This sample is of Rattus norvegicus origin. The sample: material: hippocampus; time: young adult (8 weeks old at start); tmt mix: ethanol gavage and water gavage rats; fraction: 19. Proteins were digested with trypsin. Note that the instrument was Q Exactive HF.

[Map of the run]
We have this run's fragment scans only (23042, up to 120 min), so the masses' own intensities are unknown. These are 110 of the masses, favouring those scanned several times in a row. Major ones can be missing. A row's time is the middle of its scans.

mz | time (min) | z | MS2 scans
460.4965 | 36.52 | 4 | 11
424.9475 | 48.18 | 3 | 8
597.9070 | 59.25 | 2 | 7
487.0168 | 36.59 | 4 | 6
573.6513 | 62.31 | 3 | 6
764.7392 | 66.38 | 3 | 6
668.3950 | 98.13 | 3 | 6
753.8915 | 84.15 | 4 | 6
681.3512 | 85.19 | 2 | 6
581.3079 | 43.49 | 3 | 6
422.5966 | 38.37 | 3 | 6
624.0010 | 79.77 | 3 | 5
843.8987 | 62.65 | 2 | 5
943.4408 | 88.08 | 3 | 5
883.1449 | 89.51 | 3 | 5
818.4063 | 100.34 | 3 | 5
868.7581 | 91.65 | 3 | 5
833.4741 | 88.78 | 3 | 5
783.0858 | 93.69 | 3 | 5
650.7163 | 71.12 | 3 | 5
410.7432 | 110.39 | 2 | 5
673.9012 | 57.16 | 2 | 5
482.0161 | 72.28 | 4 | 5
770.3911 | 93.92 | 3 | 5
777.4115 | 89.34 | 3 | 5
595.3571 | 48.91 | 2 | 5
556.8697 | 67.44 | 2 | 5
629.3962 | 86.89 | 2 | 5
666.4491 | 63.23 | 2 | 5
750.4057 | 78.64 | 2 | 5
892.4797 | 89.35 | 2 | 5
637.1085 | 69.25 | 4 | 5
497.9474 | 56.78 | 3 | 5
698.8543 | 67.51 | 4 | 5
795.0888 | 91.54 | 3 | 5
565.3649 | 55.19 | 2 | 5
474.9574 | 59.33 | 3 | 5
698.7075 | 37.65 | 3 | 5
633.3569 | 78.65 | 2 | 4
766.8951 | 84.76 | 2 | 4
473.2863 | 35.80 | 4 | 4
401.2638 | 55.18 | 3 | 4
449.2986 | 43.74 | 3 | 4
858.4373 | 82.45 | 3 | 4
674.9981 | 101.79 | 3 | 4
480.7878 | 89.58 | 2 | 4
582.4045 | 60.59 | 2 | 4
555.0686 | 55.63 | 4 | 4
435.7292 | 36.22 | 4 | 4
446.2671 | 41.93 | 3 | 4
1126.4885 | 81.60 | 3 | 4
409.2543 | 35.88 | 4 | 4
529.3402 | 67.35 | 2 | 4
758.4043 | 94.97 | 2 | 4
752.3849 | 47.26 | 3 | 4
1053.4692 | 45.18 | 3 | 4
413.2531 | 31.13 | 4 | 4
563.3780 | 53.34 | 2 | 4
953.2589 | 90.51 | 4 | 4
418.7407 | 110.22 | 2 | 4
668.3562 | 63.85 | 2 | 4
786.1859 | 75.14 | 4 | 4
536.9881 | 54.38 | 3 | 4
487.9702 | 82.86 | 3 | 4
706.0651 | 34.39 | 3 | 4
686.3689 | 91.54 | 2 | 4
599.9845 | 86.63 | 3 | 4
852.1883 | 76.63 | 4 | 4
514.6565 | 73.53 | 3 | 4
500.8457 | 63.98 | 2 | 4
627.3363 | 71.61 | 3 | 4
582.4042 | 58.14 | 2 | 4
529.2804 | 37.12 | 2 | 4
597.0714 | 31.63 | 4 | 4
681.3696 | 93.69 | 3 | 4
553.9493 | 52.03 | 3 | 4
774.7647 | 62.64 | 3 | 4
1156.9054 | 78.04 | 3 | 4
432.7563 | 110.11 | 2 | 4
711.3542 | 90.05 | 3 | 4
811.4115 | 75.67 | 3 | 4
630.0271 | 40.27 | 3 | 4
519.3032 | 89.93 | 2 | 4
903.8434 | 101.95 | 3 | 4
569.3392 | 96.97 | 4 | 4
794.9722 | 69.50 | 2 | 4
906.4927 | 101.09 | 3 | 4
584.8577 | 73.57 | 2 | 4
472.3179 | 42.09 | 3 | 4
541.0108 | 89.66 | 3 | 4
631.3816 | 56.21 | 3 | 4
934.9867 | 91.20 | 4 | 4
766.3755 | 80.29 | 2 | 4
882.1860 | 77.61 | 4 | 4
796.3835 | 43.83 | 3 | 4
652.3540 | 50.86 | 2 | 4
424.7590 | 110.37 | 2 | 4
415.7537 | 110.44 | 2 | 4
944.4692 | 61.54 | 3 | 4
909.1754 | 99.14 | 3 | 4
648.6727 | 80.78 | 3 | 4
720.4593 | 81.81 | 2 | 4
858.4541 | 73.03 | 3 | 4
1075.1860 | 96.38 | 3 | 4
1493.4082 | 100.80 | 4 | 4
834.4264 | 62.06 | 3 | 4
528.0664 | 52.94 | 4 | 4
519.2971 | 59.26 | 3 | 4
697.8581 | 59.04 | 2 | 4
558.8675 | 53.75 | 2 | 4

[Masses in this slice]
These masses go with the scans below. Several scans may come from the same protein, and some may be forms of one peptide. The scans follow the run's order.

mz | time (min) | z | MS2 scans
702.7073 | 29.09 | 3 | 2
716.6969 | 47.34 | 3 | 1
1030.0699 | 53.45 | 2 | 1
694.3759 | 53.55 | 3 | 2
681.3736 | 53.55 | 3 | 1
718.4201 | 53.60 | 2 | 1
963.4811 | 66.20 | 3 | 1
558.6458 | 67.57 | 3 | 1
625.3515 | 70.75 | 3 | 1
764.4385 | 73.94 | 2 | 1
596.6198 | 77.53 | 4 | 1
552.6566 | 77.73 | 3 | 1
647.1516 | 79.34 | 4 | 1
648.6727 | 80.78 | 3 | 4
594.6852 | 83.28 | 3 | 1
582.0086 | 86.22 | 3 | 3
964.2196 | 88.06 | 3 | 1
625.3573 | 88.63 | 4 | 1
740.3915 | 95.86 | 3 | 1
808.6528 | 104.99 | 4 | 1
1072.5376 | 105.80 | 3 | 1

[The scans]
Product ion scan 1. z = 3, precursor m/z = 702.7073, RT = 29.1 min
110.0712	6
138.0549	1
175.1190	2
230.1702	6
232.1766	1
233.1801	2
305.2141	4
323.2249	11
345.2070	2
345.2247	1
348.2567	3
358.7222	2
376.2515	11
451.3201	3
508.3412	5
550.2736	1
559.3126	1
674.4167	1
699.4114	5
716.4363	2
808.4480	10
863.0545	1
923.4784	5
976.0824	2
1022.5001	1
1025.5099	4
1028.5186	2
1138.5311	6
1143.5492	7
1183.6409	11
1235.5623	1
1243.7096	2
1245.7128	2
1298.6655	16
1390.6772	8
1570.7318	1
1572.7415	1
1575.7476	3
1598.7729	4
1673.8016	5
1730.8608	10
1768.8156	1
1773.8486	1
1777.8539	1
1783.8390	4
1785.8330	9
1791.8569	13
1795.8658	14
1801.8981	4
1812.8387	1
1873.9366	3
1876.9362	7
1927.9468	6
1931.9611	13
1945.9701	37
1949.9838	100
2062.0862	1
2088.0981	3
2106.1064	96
Candidate peptides: {"[+304.2071]-APSRPPTGDDGGGEGK[+304.2071]": "90%"}
Matched peaks: 305.21 tag ion; 348.26 a1; 358.72 b4 2+; 376.25 b1; 451.32 y1; 508.34 y2; 699.41 b4-NH3; 716.44 b4; 808.45 y6; 923.48 y7; 1183.64 b9; 1298.67 b10; 1390.68 y12; 1598.77 b14; 1730.86 y15; 2106.11 prec

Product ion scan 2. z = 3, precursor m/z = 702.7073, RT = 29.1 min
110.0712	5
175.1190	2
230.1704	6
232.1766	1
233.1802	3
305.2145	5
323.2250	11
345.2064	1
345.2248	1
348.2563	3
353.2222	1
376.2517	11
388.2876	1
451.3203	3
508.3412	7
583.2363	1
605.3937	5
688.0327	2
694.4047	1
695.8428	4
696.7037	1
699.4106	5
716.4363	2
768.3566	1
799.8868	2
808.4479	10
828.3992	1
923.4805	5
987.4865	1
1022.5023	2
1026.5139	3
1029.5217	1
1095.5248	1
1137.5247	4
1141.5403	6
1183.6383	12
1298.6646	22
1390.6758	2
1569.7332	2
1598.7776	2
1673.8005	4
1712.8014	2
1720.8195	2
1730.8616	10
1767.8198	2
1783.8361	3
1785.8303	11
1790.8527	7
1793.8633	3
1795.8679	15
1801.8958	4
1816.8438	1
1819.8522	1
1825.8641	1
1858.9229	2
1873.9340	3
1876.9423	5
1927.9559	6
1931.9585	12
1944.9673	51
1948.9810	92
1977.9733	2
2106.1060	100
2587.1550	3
Same precursor as scan 1 and at about the same time. Recurring here: scan 1's b10, b14, y1, y2, y6, y7, y12 and y15.
Candidate peptides: {"[+304.2071]-APSRPPTGDDGGGEGK[+304.2071]": "99%"}
Matched peaks: 305.21 tag ion; 348.26 a1; 376.25 b1; 451.32 y1; 508.34 y2; 583.24 int PPTGDD; 694.40 y4; 695.84 y12 2+; 696.70 prec-H2O 3+; 699.41 b4-NH3; 716.44 b4; 799.89 b14 2+; 808.45 y6; 828.40 b15 2+; 923.48 y7; 1095.52 y9; 1183.64 b9; 1298.66 b10; 1390.68 y12; 1598.78 b14; 1730.86 y15; 2106.11 prec

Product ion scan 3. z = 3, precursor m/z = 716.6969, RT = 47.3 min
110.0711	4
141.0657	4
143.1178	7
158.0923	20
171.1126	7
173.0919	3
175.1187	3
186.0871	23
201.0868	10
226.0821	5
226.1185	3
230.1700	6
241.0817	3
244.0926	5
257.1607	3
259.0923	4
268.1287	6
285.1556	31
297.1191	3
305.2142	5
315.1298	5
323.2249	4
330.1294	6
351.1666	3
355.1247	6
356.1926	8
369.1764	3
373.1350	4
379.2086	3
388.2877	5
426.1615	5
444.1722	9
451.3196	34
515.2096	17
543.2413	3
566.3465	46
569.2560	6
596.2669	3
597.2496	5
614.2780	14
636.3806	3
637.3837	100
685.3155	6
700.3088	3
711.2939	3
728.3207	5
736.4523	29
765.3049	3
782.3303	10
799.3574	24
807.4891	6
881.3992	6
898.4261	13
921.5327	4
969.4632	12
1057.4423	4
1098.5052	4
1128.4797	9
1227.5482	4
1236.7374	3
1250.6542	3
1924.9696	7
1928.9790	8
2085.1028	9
Candidate peptides: {"NAVAEENAVAEENAVADK[+304.2071]": "99%"}
Matched peaks: 143.12 int AV-CO; 158.09 a2; 171.11 int AV; 173.09 int AE-CO; 186.09 b2; 201.09 int AE; 226.08 int EN-H2O; 241.08 int EE-H2O; 244.09 int EN; 257.16 a3; 259.09 int EE; 268.13 b3-NH3; 285.16 b3; 297.12 int ENA-H2O; 305.21 tag ion; 315.13 int ENA; 330.13 int AEE; 355.12 int EEN-H2O; 356.19 b4; 373.14 int EEN; 444.17 int AEEN; 451.32 y1; 566.35 y2; 596.27 b6-H2O; 597.25 b6-NH3; 614.28 b6; 637.38 y3; 711.29 b7-NH3; 728.32 b7; 736.45 y4; 782.33 b8-NH3; 799.36 b8; 807.49 y5; 881.40 b9-NH3; 898.43 b9; 921.53 y6; 969.46 b10; 1098.51 b11; 1227.55 b12; 1250.65 y9

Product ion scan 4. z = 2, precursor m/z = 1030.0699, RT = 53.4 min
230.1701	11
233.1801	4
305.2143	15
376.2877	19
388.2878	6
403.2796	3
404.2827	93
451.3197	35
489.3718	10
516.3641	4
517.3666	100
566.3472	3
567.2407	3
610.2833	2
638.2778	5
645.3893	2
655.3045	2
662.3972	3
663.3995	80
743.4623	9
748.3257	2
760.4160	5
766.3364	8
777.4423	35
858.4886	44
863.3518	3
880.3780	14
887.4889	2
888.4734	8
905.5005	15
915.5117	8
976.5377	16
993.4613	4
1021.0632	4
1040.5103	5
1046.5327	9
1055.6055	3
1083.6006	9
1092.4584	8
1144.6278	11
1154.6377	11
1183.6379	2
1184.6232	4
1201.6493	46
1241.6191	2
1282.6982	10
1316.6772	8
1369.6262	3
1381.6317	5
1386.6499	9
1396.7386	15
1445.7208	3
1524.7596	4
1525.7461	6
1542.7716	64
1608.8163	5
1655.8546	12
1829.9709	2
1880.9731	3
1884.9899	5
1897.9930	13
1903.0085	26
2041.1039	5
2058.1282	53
Candidate peptides: {"[+304.2071]-VIPEDGPAAQNPDK[+304.2071]": "99%"}
Matched peaks: 305.21 tag ion; 376.29 a1; 404.28 b1; 451.32 y1; 489.37 a2; 517.37 b2; 566.35 y2; 567.24 int PEDGPA; 645.39 y3-H2O; 663.40 y3; 743.46 b4; 760.42 y4-NH3; 777.44 y4; 858.49 b5; 887.49 y5-H2O; 888.47 y5-NH3; 905.50 y5; 915.51 b6; 976.54 y6; 1021.06 prec-H2O 2+; 1055.61 a8; 1083.60 b8; 1144.63 y8; 1154.64 b9; 1183.64 y9-H2O; 1184.62 y9-NH3; 1201.65 y9; 1282.70 b10; 1316.68 y10; 1396.74 b11; 1445.72 y11; 1524.76 y12-H2O; 1525.75 y12-NH3; 1542.77 y12; 1608.82 b13; 1655.85 y13

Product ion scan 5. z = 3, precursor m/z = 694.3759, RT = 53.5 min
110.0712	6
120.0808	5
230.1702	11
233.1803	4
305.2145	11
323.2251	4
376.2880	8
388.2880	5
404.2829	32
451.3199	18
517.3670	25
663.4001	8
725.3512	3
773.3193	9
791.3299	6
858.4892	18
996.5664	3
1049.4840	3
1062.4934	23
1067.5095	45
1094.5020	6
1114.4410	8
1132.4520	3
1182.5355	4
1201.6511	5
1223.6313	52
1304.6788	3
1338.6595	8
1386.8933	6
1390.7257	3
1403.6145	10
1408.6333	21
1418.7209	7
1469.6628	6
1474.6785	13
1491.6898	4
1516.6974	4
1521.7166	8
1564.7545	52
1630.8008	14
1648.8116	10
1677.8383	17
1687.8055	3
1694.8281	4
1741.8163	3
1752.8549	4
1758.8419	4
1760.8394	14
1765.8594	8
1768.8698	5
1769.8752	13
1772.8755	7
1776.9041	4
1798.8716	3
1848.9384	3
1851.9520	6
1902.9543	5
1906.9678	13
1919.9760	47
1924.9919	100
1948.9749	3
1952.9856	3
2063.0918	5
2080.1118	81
Candidate peptides: none found

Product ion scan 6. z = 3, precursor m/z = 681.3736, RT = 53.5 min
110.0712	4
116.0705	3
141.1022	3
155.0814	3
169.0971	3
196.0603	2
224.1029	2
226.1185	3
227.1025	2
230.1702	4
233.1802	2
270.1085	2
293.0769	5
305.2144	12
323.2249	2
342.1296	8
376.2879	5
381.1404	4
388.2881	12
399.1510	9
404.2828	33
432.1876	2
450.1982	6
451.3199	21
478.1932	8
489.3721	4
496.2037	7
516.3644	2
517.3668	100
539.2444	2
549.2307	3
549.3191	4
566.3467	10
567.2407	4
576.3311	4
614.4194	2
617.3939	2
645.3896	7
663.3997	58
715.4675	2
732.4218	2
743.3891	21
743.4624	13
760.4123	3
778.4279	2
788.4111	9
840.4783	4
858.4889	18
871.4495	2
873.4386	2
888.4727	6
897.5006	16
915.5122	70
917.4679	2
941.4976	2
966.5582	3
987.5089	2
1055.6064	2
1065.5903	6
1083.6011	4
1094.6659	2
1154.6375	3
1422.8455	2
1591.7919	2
Against scan 4, this peptide measures about 17.03 Da lighter. The peaks in common include that scan's b4, b5, b6, b8, b9, y1, y2 and y3. Moved by the same mass: scan 4's b13 to 1591.79, y4 to 760.41, y5 to 888.47.
Candidate peptides: {"[+304.2071]-VIPEDGPAAQN[-17.0265]PDK[+304.2071]": "75%", "other": "25%"}
Matched peaks: 141.10 int PA-CO; 155.08 int GP; 169.10 int PA; 226.12 int GPA; 227.10 int PE; 270.11 int DGP; 305.21 tag ion; 342.13 int PED; 376.29 a1; 399.15 int PEDG; 404.28 b1; 451.32 y1; 489.37 a2; 496.20 int PEDGP; 517.37 b2; 549.32 y2-NH3; 566.35 y2; 567.24 int PEDGPA; 614.42 b3; 645.39 y3-H2O; 663.40 y3; 715.47 a4; 743.39 y4-NH3; 743.46 b4; 760.41 y4; 840.48 b5-H2O; 858.49 b5; 871.45 y5-NH3; 888.47 y5; 897.50 b6-H2O; 915.51 b6; 941.50 y6-H2O; 1055.61 a8; 1065.59 b8-H2O; 1083.60 b8; 1154.64 b9; 1591.79 b13

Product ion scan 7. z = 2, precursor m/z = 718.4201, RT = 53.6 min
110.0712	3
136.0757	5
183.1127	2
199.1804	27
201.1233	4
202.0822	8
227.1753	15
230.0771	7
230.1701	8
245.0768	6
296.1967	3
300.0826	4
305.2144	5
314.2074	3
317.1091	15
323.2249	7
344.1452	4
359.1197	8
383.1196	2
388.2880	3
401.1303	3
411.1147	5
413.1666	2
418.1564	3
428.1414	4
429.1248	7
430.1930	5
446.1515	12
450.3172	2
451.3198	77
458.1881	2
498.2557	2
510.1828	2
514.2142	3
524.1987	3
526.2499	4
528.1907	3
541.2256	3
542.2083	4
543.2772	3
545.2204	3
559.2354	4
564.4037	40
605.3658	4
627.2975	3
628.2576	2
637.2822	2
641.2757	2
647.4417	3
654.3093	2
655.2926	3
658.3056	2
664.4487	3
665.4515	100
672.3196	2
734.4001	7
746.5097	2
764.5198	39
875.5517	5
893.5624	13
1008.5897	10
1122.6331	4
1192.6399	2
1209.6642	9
Candidate peptides: {"LLSNDEVTIK[+304.2071]": "99%"}
Matched peaks: 183.11 int LS-H2O; 199.18 a2; 201.12 int LS; 202.08 int SN; 227.18 b2; 230.08 int ND; 245.08 int DE; 296.20 b3-H2O; 305.21 tag ion; 314.21 b3; 317.11 int SND; 344.15 int DEV; 359.12 int NDE; 430.19 int LSND; 446.15 int SNDE; 451.32 y1; 458.19 int NDEV; 526.25 b5-NH3; 543.28 b5; 564.40 y2; 647.44 y3-H2O; 654.31 b6-H2O; 655.29 b6-NH3; 665.45 y3; 672.32 b6; 746.51 y4-H2O; 764.52 y4; 875.55 y5-H2O; 893.56 y5; 1008.59 y6; 1122.63 y7; 1192.64 y8-NH3; 1209.66 y8

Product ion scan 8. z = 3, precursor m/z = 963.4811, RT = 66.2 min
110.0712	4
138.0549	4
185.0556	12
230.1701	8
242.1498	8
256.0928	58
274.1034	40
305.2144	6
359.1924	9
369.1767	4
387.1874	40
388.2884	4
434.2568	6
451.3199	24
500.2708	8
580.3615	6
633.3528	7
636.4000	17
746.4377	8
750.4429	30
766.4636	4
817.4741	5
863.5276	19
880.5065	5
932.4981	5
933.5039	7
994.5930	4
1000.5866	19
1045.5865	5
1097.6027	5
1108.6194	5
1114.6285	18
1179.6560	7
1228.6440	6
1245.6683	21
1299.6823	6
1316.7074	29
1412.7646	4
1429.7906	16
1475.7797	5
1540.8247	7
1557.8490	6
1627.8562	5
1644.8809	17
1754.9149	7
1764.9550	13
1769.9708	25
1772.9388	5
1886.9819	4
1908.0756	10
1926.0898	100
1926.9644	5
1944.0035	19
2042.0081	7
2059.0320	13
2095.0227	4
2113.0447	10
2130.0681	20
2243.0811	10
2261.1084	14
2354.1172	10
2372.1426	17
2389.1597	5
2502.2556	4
Candidate peptides: {"DSALIQMADGNQSQLAMNHLNGQK[+304.2071]": "99%"}
Matched peaks: 110.07 Imm-H; 185.06 b2-H2O; 242.15 int IQ; 256.09 b3-H2O; 274.10 b3; 305.21 tag ion; 359.19 a4; 369.18 b4-H2O; 387.19 b4; 451.32 y1; 500.27 b5; 636.40 y3; 750.44 y4; 863.53 y5; 1000.59 y6; 1097.60 y7-NH3; 1114.63 y7; 1228.64 y8-NH3; 1245.67 y8; 1299.68 y9-NH3; 1316.71 y9; 1412.76 y10-NH3; 1429.79 y10; 1540.82 y11-NH3; 1557.85 y11; 1627.86 y12-NH3; 1644.88 y12; 1754.91 y13-H2O; 1772.94 y13; 1886.98 y14; 1926.96 y15-NH3; 1944.00 y15; 2042.01 y16-NH3; 2059.03 y16; 2113.04 y17-NH3; 2130.07 y17; 2243.08 y18-H2O; 2261.11 y18; 2372.14 y19-NH3; 2389.16 y19; 2502.26 y20

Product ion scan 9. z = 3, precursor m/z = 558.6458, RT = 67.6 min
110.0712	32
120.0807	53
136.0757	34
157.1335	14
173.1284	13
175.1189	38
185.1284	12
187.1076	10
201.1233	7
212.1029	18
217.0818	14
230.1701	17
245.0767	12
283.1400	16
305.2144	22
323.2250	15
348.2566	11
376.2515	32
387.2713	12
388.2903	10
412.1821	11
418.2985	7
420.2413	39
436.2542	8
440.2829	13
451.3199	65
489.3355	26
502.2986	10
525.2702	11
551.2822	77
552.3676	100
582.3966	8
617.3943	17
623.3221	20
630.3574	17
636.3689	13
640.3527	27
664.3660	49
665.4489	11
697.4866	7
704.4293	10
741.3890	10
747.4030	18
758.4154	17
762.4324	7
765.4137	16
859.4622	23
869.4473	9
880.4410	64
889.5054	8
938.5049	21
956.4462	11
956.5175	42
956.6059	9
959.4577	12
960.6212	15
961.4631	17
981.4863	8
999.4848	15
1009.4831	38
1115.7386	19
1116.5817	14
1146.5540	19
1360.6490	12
Candidate peptides: {"[+304.2071]-DMLTDEITK[+304.2071]": "99%"}
Matched peaks: 305.21 tag ion; 420.24 b1; 451.32 y1; 551.28 b2; 552.37 y2; 636.37 a3; 664.37 b3; 665.45 y3; 747.40 b4-H2O; 765.41 b4; 880.44 b5; 981.49 a6; 1009.48 b6
Apparently also in the isolation window: [+304.2071]-ALQSGQC[+57.0215]AGAALDVFTEEPPRDR (5+, m/z 559.28): 175.12 y1; 489.34 b2; 617.39 b3; 640.35 y5; 704.43 b4; 889.51 b6; 999.48 y8; 1146.55 y9; 1360.65 y11

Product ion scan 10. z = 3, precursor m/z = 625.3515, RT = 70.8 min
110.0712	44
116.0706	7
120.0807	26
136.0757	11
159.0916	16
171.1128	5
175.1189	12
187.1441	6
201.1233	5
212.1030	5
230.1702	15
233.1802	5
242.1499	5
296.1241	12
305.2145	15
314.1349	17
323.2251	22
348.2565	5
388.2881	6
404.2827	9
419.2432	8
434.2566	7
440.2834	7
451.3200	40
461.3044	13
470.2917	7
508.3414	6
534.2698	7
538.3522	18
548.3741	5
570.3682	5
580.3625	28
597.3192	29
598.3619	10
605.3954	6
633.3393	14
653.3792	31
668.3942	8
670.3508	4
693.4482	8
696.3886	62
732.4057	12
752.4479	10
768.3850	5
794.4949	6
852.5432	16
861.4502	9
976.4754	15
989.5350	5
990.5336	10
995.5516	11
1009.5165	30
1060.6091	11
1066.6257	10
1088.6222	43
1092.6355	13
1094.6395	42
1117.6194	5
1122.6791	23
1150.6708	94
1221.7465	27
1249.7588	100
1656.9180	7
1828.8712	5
Candidate peptides: {"[+304.2071]-EYVPTDLVDSK[+304.2071]": "99%"}
Matched peaks: 136.08 Imm-Y; 296.12 int PTD-H2O; 305.21 tag ion; 314.13 int PTD; 434.26 b1; 451.32 y1; 538.35 y2; 597.32 b2; 653.38 y3; 668.39 a3; 696.39 b3; 752.45 y4; 1009.52 b6

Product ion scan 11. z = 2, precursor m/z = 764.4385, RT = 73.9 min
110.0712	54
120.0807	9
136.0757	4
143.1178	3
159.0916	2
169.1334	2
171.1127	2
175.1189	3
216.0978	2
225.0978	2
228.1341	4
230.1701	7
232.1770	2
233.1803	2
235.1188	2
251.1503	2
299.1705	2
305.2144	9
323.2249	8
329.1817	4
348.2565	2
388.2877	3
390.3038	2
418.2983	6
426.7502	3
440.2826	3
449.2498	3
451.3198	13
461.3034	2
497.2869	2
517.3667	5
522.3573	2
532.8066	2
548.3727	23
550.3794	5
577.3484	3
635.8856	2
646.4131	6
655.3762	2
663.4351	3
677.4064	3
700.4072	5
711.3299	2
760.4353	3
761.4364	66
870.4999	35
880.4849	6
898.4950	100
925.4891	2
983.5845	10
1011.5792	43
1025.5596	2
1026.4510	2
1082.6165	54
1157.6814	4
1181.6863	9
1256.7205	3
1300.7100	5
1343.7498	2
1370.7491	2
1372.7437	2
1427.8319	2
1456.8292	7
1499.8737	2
Candidate peptides: {"[+304.2071]-LVEDHLAVQSL": "99%"}
Matched peaks: 110.07 Imm-H; 143.12 int AV-CO; 171.11 int AV; 216.10 int QS; 228.13 int VQ; 251.15 int HL; 299.17 int AVQ; 305.21 tag ion; 329.18 y3-H2O; 390.30 a1; 418.30 b1; 497.29 b6-H2O 2+; 517.37 b2; 532.81 b7-H2O 2+; 646.41 b3; 655.38 b9 2+; 761.44 b4; 870.50 a5; 880.48 b5-H2O; 898.50 b5; 983.58 a6; 1011.58 b6; 1082.62 b7; 1181.69 b8

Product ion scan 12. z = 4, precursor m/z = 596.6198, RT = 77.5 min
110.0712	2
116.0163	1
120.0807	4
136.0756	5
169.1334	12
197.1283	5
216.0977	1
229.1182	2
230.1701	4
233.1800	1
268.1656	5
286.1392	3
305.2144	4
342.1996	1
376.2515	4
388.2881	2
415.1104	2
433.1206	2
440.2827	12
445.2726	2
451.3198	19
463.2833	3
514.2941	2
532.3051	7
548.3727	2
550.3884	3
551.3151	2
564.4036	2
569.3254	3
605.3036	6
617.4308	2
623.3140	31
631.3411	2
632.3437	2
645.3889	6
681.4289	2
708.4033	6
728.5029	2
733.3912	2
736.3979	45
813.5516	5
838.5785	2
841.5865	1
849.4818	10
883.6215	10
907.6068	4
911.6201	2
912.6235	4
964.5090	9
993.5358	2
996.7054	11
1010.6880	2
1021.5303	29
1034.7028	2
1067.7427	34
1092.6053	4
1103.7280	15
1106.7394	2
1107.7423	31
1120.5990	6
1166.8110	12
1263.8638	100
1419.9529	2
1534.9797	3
Candidate peptides: {"[+304.2071]-ASC[+57.0215]LLDGVPVALK[+304.2071]K[+304.2071]": "99%"}
Matched peaks: 169.13 int VP-CO; 197.13 int VP; 229.12 int LD; 268.17 int PVA; 286.14 int LDG; 305.21 tag ion; 342.20 int LLD; 376.25 b1; 445.27 b2-H2O; 451.32 y1; 463.28 b2; 605.30 b3-H2O; 617.43 int ALK[+304.2071]; 623.31 b3; 708.40 a4; 736.40 b4; 813.55 int PVALK[+304.2071]; 849.48 b5; 883.62 y2; 964.51 b6; 993.54 a7; 996.71 y3; 1021.53 b7; 1067.74 y4; 1092.61 a8; 1120.60 b8; 1166.81 y5; 1263.86 y6; 1419.95 y8; 1534.98 y9

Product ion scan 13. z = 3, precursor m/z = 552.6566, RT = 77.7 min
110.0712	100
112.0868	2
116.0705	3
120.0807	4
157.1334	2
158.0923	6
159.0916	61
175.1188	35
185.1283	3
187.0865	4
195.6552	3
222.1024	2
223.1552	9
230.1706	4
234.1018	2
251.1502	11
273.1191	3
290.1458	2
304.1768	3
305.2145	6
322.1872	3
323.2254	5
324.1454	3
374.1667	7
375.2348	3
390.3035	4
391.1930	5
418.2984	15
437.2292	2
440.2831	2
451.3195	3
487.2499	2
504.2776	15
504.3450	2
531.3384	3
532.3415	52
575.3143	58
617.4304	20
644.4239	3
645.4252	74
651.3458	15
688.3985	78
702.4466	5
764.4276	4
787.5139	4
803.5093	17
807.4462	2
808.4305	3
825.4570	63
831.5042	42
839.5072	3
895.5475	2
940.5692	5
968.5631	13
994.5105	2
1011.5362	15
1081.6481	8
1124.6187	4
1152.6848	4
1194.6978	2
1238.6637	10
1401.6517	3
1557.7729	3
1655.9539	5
Candidate peptides: {"[+304.2071]-INLWHLAITDR": "99%"}
Matched peaks: 110.07 Imm-H; 112.09 Imm-R-NH3; 157.13 int LA-CO; 158.09 y1-NH3; 159.09 Imm-W; 175.12 y1; 185.13 int LA; 223.16 int HL-CO; 251.15 int HL; 273.12 y2-NH3; 290.15 y2; 305.21 tag ion; 322.19 int HLA; 324.15 int WH; 374.17 y3-NH3; 390.30 a1; 391.19 y3; 418.30 b1; 437.23 int LWH; 487.25 y4-NH3; 504.28 y4; 504.35 a2; 532.34 b2; 575.31 y5; 617.43 a3; 645.43 b3; 688.40 y6; 803.51 a4; 807.45 y7-H2O; 808.43 y7-NH3; 825.46 y7; 831.50 b4; 940.57 a5; 968.56 b5; 994.51 y8-NH3; 1011.54 y8; 1081.65 b6; 1124.62 y9; 1152.68 b7; 1238.66 y10; 1655.95 prec

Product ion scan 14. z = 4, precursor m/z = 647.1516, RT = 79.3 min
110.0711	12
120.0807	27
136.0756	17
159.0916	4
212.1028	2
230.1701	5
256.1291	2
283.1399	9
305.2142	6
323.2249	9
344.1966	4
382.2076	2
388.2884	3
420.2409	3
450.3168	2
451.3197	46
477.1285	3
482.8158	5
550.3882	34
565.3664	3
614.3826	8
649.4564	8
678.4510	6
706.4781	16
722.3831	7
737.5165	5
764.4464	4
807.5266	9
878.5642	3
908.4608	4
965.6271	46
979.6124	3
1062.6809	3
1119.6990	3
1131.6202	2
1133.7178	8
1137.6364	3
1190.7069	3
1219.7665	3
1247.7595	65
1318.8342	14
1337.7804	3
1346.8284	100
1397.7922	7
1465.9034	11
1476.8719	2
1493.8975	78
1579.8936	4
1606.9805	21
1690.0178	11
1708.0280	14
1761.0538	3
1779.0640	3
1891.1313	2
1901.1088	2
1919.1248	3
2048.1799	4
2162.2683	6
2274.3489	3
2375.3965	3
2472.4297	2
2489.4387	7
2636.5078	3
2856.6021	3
Candidate peptides: {"[+304.2071]-DIK[+304.2071]PANVFITATGVVK[+304.2071]": "99%"}
Matched peaks: 120.08 Imm-F; 283.14 int PAN; 305.21 tag ion; 382.21 int PANV; 420.24 b1; 451.32 y1; 550.39 y2; 649.46 y3; 706.48 y4; 807.53 y5; 878.56 y6; 965.63 b3; 979.61 y7; 1062.68 b4; 1133.72 b5; 1219.77 a6; 1247.76 b6; 1318.83 a7; 1346.83 b7; 1465.90 a8; 1476.87 b8-NH3; 1493.90 b8; 1606.98 b9; 1690.02 b10-H2O; 1708.03 b10; 1761.05 b11-H2O; 1779.06 b11; 1919.12 b13-H2O

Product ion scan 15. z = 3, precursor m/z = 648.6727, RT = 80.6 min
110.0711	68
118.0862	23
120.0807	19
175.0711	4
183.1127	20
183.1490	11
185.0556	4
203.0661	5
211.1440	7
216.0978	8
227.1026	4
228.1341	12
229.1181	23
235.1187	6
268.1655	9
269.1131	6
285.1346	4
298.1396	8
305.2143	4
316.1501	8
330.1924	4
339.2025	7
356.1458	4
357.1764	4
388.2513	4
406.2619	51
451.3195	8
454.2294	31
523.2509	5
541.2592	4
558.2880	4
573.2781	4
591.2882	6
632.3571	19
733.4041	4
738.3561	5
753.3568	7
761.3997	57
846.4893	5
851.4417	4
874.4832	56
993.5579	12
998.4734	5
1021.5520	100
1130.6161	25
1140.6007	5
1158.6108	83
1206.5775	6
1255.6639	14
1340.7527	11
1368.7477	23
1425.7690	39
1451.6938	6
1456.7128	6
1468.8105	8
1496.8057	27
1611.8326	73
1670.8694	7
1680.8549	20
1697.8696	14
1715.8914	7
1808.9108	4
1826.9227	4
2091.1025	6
Candidate peptides: {"[+304.2071]-TPEELFHPLGADSQV": "99%"}
Matched peaks: 110.07 Imm-H; 118.09 y1; 120.08 Imm-F; 175.07 int DS-CO; 183.15 int PL-CO; 185.06 int DS-H2O; 203.07 int DS; 211.14 int PL; 216.10 int SQ; 227.10 int PE; 228.13 y2-H2O; 229.12 y2-NH3; 235.12 int HP; 268.17 int PLG; 285.13 int FH; 305.21 tag ion; 316.15 y3-NH3; 339.20 int PLGA; 356.15 int PEE; 357.18 int LGAD; 406.26 b1; 454.23 int PLGAD; 541.26 int PLGADS; 632.36 b3; 733.40 a4; 753.36 int PEELFH; 761.40 b4; 846.49 a5; 874.48 b5; 993.56 a6; 1021.55 b6; 1130.62 a7; 1140.60 b7-H2O; 1158.61 b7; 1255.66 b8; 1340.75 a9; 1368.75 b9; 1425.77 b10; 1468.81 a11; 1496.81 b11; 1611.83 b12; 1680.85 b13-H2O; 1808.91 b14-H2O; 1826.92 b14

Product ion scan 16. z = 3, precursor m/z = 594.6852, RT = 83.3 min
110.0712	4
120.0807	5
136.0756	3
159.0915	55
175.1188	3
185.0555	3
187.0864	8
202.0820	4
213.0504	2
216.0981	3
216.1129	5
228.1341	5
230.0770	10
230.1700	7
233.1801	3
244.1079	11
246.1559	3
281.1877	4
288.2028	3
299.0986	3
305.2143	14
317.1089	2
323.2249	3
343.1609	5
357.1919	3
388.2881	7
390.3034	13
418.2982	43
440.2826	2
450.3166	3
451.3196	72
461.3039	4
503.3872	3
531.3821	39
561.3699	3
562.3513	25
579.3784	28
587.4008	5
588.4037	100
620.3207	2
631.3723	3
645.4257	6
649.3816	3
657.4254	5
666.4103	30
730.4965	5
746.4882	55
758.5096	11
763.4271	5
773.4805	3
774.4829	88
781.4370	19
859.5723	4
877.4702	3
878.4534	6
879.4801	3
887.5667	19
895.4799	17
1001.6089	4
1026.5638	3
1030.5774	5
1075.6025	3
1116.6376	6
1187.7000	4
Candidate peptides: {"[+304.2071]-LIGWLNDSQK[+304.2071]": "99%"}
Matched peaks: 159.09 Imm-W; 202.08 int ND-CO; 216.10 int SQ; 216.11 int GW-CO; 228.13 int LN; 230.08 int ND; 244.11 int GW; 299.10 int NDS-H2O; 305.21 tag ion; 317.11 int NDS; 343.16 int LND; 357.19 int IGW; 390.30 a1; 418.30 b1; 451.32 y1; 503.39 a2; 531.38 b2; 561.37 y2-H2O; 562.35 y2-NH3; 579.38 y2; 588.40 b3; 649.38 y3-NH3; 666.41 y3; 746.49 a4; 763.43 y4-H2O; 774.48 b4; 781.44 y4; 859.57 a5; 877.47 y5-H2O; 878.45 y5-NH3; 887.57 b5; 895.48 y5; 1001.61 b6; 1116.64 b7

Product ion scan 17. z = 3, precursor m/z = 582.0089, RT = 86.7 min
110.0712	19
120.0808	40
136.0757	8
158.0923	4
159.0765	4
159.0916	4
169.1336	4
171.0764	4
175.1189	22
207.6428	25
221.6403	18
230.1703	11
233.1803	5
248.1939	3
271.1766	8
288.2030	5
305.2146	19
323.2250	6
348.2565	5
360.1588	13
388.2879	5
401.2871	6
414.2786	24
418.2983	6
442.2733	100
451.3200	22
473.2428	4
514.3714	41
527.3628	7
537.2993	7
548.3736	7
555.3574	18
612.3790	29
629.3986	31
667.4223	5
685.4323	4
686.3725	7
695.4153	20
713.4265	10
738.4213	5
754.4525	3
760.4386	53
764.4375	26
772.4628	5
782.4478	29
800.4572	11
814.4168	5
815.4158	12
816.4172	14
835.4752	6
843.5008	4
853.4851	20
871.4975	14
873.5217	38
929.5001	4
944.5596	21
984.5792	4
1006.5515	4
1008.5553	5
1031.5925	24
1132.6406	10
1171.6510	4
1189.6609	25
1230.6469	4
Candidate peptides: {"[+304.2071]-HIGTSAIMDLLLR": "60%", "[+304.2071]-HIGTSALMDLLLR": "40%"}
The I/L forms fit the peaks equally well.
Matched peaks (best match): 110.07 Imm-H; 158.09 y1-NH3; 159.08 int GT; 175.12 y1; 221.64 b1 2+; 271.18 y2-NH3; 288.20 y2; 305.21 tag ion; 360.16 int IMD; 401.29 y3; 414.28 a1; 442.27 b1; 473.24 int IMDL; 514.37 y4; 527.36 a2; 555.36 b2; 612.38 b3; 629.40 y5; 685.43 a4; 695.42 b4-H2O; 713.43 b4; 760.44 y6; 772.46 a5; 782.45 b5-H2O; 800.46 b5; 843.50 a6; 853.49 b6-H2O; 871.50 b6; 873.52 y7; 944.56 y8; 984.58 b7; 1031.59 y9; 1132.64 y10; 1171.65 y11-H2O; 1189.66 y11; 1230.65 b9

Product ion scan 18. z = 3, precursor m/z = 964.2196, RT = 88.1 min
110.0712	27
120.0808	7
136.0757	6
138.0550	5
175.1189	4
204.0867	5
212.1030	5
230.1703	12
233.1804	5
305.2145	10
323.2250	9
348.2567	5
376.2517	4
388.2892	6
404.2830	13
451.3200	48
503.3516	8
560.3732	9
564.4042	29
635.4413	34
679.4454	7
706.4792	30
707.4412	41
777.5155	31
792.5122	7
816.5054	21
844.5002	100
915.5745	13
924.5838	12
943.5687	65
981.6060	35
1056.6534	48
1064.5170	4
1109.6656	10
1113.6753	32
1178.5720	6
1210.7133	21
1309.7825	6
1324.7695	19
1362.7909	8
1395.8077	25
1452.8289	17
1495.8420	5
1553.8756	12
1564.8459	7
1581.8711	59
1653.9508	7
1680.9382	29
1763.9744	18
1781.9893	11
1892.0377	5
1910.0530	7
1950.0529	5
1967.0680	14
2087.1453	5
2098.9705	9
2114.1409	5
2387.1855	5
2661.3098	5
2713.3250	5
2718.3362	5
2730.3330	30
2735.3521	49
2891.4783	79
Candidate peptides: {"[+304.2071]-VVGFHVLGPNAGEVTQGFAAALK[+304.2071]": "99%"}
Matched peaks: 110.07 Imm-H; 120.08 Imm-F; 212.10 int PN; 305.21 tag ion; 404.28 b1; 451.32 y1; 503.35 b2; 560.37 b3; 564.40 y2; 635.44 y3; 679.45 a4; 706.48 y4; 707.44 b4; 777.52 y5; 816.51 a5; 844.50 b5; 915.57 a6; 924.58 y6; 943.57 b6; 981.61 y7; 1056.65 b7; 1109.67 y8; 1113.68 b8; 1309.78 y10; 1324.77 b10; 1395.81 b11; 1452.83 b12; 1495.84 y12; 1553.88 a13; 1564.85 b13-NH3; 1581.87 b13; 1680.94 b14; 1763.97 b15-H2O; 1781.99 b15; 1892.04 b16-H2O; 1910.05 b16; 1950.05 b17-NH3; 1967.07 b17; 2114.14 b18

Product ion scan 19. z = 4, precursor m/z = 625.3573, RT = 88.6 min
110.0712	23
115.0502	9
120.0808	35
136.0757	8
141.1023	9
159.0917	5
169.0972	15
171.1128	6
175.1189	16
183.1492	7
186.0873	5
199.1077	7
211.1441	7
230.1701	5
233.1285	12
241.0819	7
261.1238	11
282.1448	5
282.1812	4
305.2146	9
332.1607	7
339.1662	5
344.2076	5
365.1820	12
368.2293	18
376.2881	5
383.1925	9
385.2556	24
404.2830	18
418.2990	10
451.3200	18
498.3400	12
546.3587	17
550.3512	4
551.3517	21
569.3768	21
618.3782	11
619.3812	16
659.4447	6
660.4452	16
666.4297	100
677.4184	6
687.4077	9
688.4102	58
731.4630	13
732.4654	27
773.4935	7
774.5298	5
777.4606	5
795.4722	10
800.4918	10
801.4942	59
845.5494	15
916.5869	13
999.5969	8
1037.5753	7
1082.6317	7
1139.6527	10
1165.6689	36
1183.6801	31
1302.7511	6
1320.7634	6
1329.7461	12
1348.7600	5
Candidate peptides: {"[+304.2071]-VFHLPTTTFIGGQEPALPLR": "99%"}
Matched peaks: 110.07 Imm-H; 115.05 int GG; 120.08 Imm-F; 141.10 int PA-CO; 169.10 int PA; 171.11 int IG; 175.12 y1; 183.15 int LP-CO; 186.09 int GQ; 199.11 int PT; 211.14 int LP; 282.18 int PAL; 305.21 tag ion; 368.23 y3-NH3; 376.29 a1; 385.26 y3; 404.28 b1; 498.34 y4; 551.35 b2; 569.38 y5; 666.43 y6; 688.41 b3; 777.46 y7-H2O; 795.47 y7; 801.49 b4; 999.60 b6; 1037.58 y10; 1082.63 b7-H2O; 1183.68 b8-H2O; 1320.76 a9; 1348.76 b9

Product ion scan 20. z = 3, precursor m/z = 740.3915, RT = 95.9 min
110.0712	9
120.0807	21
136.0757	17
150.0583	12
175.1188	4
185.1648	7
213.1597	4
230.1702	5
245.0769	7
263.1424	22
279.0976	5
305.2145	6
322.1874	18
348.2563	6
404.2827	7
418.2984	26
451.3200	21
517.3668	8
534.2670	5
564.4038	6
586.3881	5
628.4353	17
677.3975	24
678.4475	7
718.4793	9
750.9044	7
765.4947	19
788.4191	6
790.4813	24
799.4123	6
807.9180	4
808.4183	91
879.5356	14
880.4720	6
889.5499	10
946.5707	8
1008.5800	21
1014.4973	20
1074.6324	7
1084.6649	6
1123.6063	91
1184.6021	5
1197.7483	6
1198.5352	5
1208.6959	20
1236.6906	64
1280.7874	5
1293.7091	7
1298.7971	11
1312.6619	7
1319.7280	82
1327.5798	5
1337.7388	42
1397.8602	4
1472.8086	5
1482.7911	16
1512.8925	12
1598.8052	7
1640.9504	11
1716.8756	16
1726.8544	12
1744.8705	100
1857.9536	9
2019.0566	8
Candidate peptides: {"[+304.2071]-IPIHNEDITYDELVLM": "99%"}
Matched peaks: 110.07 Imm-H; 136.08 Imm-Y; 150.06 y1; 185.16 int LV-CO; 213.16 int LV; 245.08 int ED; 263.14 y2; 279.10 int YD; 305.21 tag ion; 418.30 b1; 628.44 b3; 750.90 b10 2+; 765.49 b4; 799.41 b11-H2O 2+; 808.42 b11 2+; 879.54 b5; 1008.58 b6; 1123.61 b7; 1208.70 a8; 1236.69 b8; 1319.73 b9-H2O; 1337.74 b9; 1482.79 b10-H2O; 1598.81 b11-NH3; 1716.88 a12; 1726.85 b12-H2O; 1744.87 b12; 1857.95 b13

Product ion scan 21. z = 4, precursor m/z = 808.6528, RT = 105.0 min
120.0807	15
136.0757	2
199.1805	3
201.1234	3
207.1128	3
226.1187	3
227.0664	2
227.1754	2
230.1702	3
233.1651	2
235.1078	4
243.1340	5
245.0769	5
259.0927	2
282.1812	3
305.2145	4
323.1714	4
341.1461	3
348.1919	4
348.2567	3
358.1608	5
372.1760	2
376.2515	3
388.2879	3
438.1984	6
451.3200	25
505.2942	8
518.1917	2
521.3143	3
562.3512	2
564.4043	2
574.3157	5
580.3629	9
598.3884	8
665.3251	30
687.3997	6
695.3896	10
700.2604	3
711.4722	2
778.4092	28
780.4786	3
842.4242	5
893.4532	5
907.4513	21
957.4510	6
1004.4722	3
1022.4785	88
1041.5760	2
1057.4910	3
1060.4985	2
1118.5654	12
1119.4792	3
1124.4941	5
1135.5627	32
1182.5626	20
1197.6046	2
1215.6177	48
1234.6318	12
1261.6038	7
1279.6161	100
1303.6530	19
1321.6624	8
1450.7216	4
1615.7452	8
Candidate peptides: {"[+304.2071]-AEC[+57.0215]LEDLVSFIIEEPPQDM[+15.9949]DEK[+304.2071]": "99%"}
Matched peaks: 120.08 Imm-F; 199.18 int II-CO; 207.11 int SF-CO; 226.12 int PQ; 227.07 int ED-H2O; 227.18 int II; 235.11 int SF; 243.13 int LE; 245.08 int ED; 259.09 int EE; 305.21 tag ion; 323.17 int PPQ; 341.15 int PQD; 348.19 int SFI; 348.26 a1; 358.16 int LED; 372.18 int IEE; 376.25 b1; 438.20 int PPQD; 451.32 y1; 505.29 b2; 518.19 int C[+57.0215]LED; 562.35 y2-H2O; 580.36 y2; 665.33 b3; 695.39 y3; 700.26 int PPQDM[+15.9949]D; 778.41 b4; 842.42 y4; 893.45 y5-CH4SO; 907.45 b5; 957.45 y5; 1004.47 b6-H2O; 1022.48 b6; 1118.57 y7-CH4SO; 1135.56 b7; 1182.56 y7; 1215.62 y8-CH4SO; 1234.63 b8; 1261.60 y8-H2O; 1279.62 y8; 1303.65 b9-H2O; 1321.66 b9; 1450.72 b10-H2O

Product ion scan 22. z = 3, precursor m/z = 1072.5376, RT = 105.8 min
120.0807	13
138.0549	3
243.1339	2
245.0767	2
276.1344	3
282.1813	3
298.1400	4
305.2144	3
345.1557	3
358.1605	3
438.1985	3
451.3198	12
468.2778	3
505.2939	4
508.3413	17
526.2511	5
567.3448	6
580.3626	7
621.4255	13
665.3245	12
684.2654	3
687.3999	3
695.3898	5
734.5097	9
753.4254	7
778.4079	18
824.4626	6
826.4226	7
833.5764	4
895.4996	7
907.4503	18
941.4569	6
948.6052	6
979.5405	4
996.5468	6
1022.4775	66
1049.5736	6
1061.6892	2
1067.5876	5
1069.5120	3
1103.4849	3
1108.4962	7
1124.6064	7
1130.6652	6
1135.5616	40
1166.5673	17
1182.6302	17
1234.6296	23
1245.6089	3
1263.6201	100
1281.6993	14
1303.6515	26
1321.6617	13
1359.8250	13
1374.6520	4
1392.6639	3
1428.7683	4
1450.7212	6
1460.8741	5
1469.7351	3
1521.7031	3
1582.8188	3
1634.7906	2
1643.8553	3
Relative to scan 21, the neutral mass is about 15.99 Da lighter. Shared peaks include that scan's b5, b6, b7, b8, b9, y1, y2 and y3. Moved by the same mass: scan 21's y4 to 826.42, y5 to 941.46, y7 to 1166.57, y8 to 1263.62.
Candidate peptides: {"[+304.2071]-AEC[+57.0215]LEDLVSFIIEEPPQDMDEK[+304.2071]": "99%"}
Matched peaks: 120.08 Imm-F; 243.13 int LE; 245.08 int ED; 305.21 tag ion; 358.16 int LED; 438.20 int PPQD; 451.32 y1; 505.29 b2; 526.25 y6-H2O 2+; 580.36 y2; 665.32 b3; 684.27 int PPQDMD; 695.39 y3; 778.41 b4; 826.42 y4; 907.45 b5; 941.46 y5; 1022.48 b6; 1069.51 y6; 1135.56 b7; 1166.57 y7; 1234.63 b8; 1245.61 y8-H2O; 1263.62 y8; 1303.65 b9-H2O; 1321.66 b9; 1374.65 y9-H2O; 1392.66 y9; 1450.72 b10-H2O; 1521.70 y10; 1634.79 y11
Apparently also in the isolation window: [+304.2071]-YVWAATAGGVFQSITPAEIDVIIGK[+304.2071] (3+, m/z 1072.27): 508.34 y2; 567.34 b2; 621.43 y3; 734.51 y4; 753.43 b3; 824.46 b4; 833.58 y5; 895.50 b5; 948.61 y6; 996.55 b6; 1061.69 y7; 1067.59 b7; 1124.61 b8

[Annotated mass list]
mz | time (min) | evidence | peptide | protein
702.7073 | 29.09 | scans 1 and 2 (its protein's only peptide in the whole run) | [+304.2071]-APSRPPTGDDGGGEGK[+304.2071] | Lrba (rests on one peptide)
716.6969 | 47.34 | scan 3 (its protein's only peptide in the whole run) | NAVAEENAVAEENAVADK[+304.2071] | Zwint (rests on one peptide)
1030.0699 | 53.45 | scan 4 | [+304.2071]-VIPEDGPAAQNPDK[+304.2071] | Ogdh
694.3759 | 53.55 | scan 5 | no label | -
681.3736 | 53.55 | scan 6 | [+304.2071]-VIPEDGPAAQN[-17.0265]PDK[+304.2071] (uncertain) | Ogdh, if the peptide is right
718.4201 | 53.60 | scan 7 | LLSNDEVTIK[+304.2071] | Tfg
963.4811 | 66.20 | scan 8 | DSALIQMADGNQSQLAMNHLNGQK[+304.2071] | Ptbp2
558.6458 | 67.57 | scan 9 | [+304.2071]-DMLTDEITK[+304.2071] | Focad
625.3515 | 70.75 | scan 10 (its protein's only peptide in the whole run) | [+304.2071]-EYVPTDLVDSK[+304.2071] | Nrg3 (rests on one peptide)
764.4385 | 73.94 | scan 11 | [+304.2071]-LVEDHLAVQSL | Ogdh (or a close relative)
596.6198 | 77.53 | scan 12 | [+304.2071]-ASC[+57.0215]LLDGVPVALK[+304.2071]K[+304.2071] | Nek7
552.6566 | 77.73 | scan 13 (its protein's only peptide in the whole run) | [+304.2071]-INLWHLAITDR | Ppp2r2c (rests on one peptide)
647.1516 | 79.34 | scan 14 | [+304.2071]-DIK[+304.2071]PANVFITATGVVK[+304.2071] | Nek7
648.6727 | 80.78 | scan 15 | [+304.2071]-TPEELFHPLGADSQV | Slc2a1
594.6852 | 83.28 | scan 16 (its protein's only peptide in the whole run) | [+304.2071]-LIGWLNDSQK[+304.2071] | Ltn1 (rests on one peptide)
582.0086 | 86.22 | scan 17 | [+304.2071]-HIGTSAIMDLLLR (I or L uncertain) | Ppp6r3
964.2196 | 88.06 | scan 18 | [+304.2071]-VVGFHVLGPNAGEVTQGFAAALK[+304.2071] | Txnrd1
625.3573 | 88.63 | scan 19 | [+304.2071]-VFHLPTTTFIGGQEPALPLR | Ogdh
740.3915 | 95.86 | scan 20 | [+304.2071]-IPIHNEDITYDELVLM | Tfg
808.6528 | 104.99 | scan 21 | [+304.2071]-AEC[+57.0215]LEDLVSFIIEEPPQDM[+15.9949]DEK[+304.2071] | Ppp6r3
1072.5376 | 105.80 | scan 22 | [+304.2071]-AEC[+57.0215]LEDLVSFIIEEPPQDMDEK[+304.2071] | Ppp6r3

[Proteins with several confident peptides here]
- Scans 4, 11 and 19: 3 peptides of 2-oxoglutarate dehydrogenase complex component E1 (Ogdh, Q5XI78). These scans cover residues 123-133, 185-204 and 884-897 of its 1023 residues. 1 of the peptides could also come from a close relative. Scan 6 may belong here too.
- Scans 7 and 20: 2 peptides of RCG52996, isoform CRA_a (Tfg, Q6AYR1). These scans cover residues 24-39 and 48-57 of its 398 residues.
- Scans 12 and 14: 2 peptides of Serine/threonine-protein kinase Nek7 (Nek7, D3ZBE5). These scans cover residues 51-64 and 161-176 of its 302 residues.
- Scans 17, 21 and 22: 2 peptides of Protein phosphatase 6, regulatory subunit 3 (Ppp6r3, A0ABK0LZ23). These scans cover residues 51-72 and 156-168 of its 879 residues.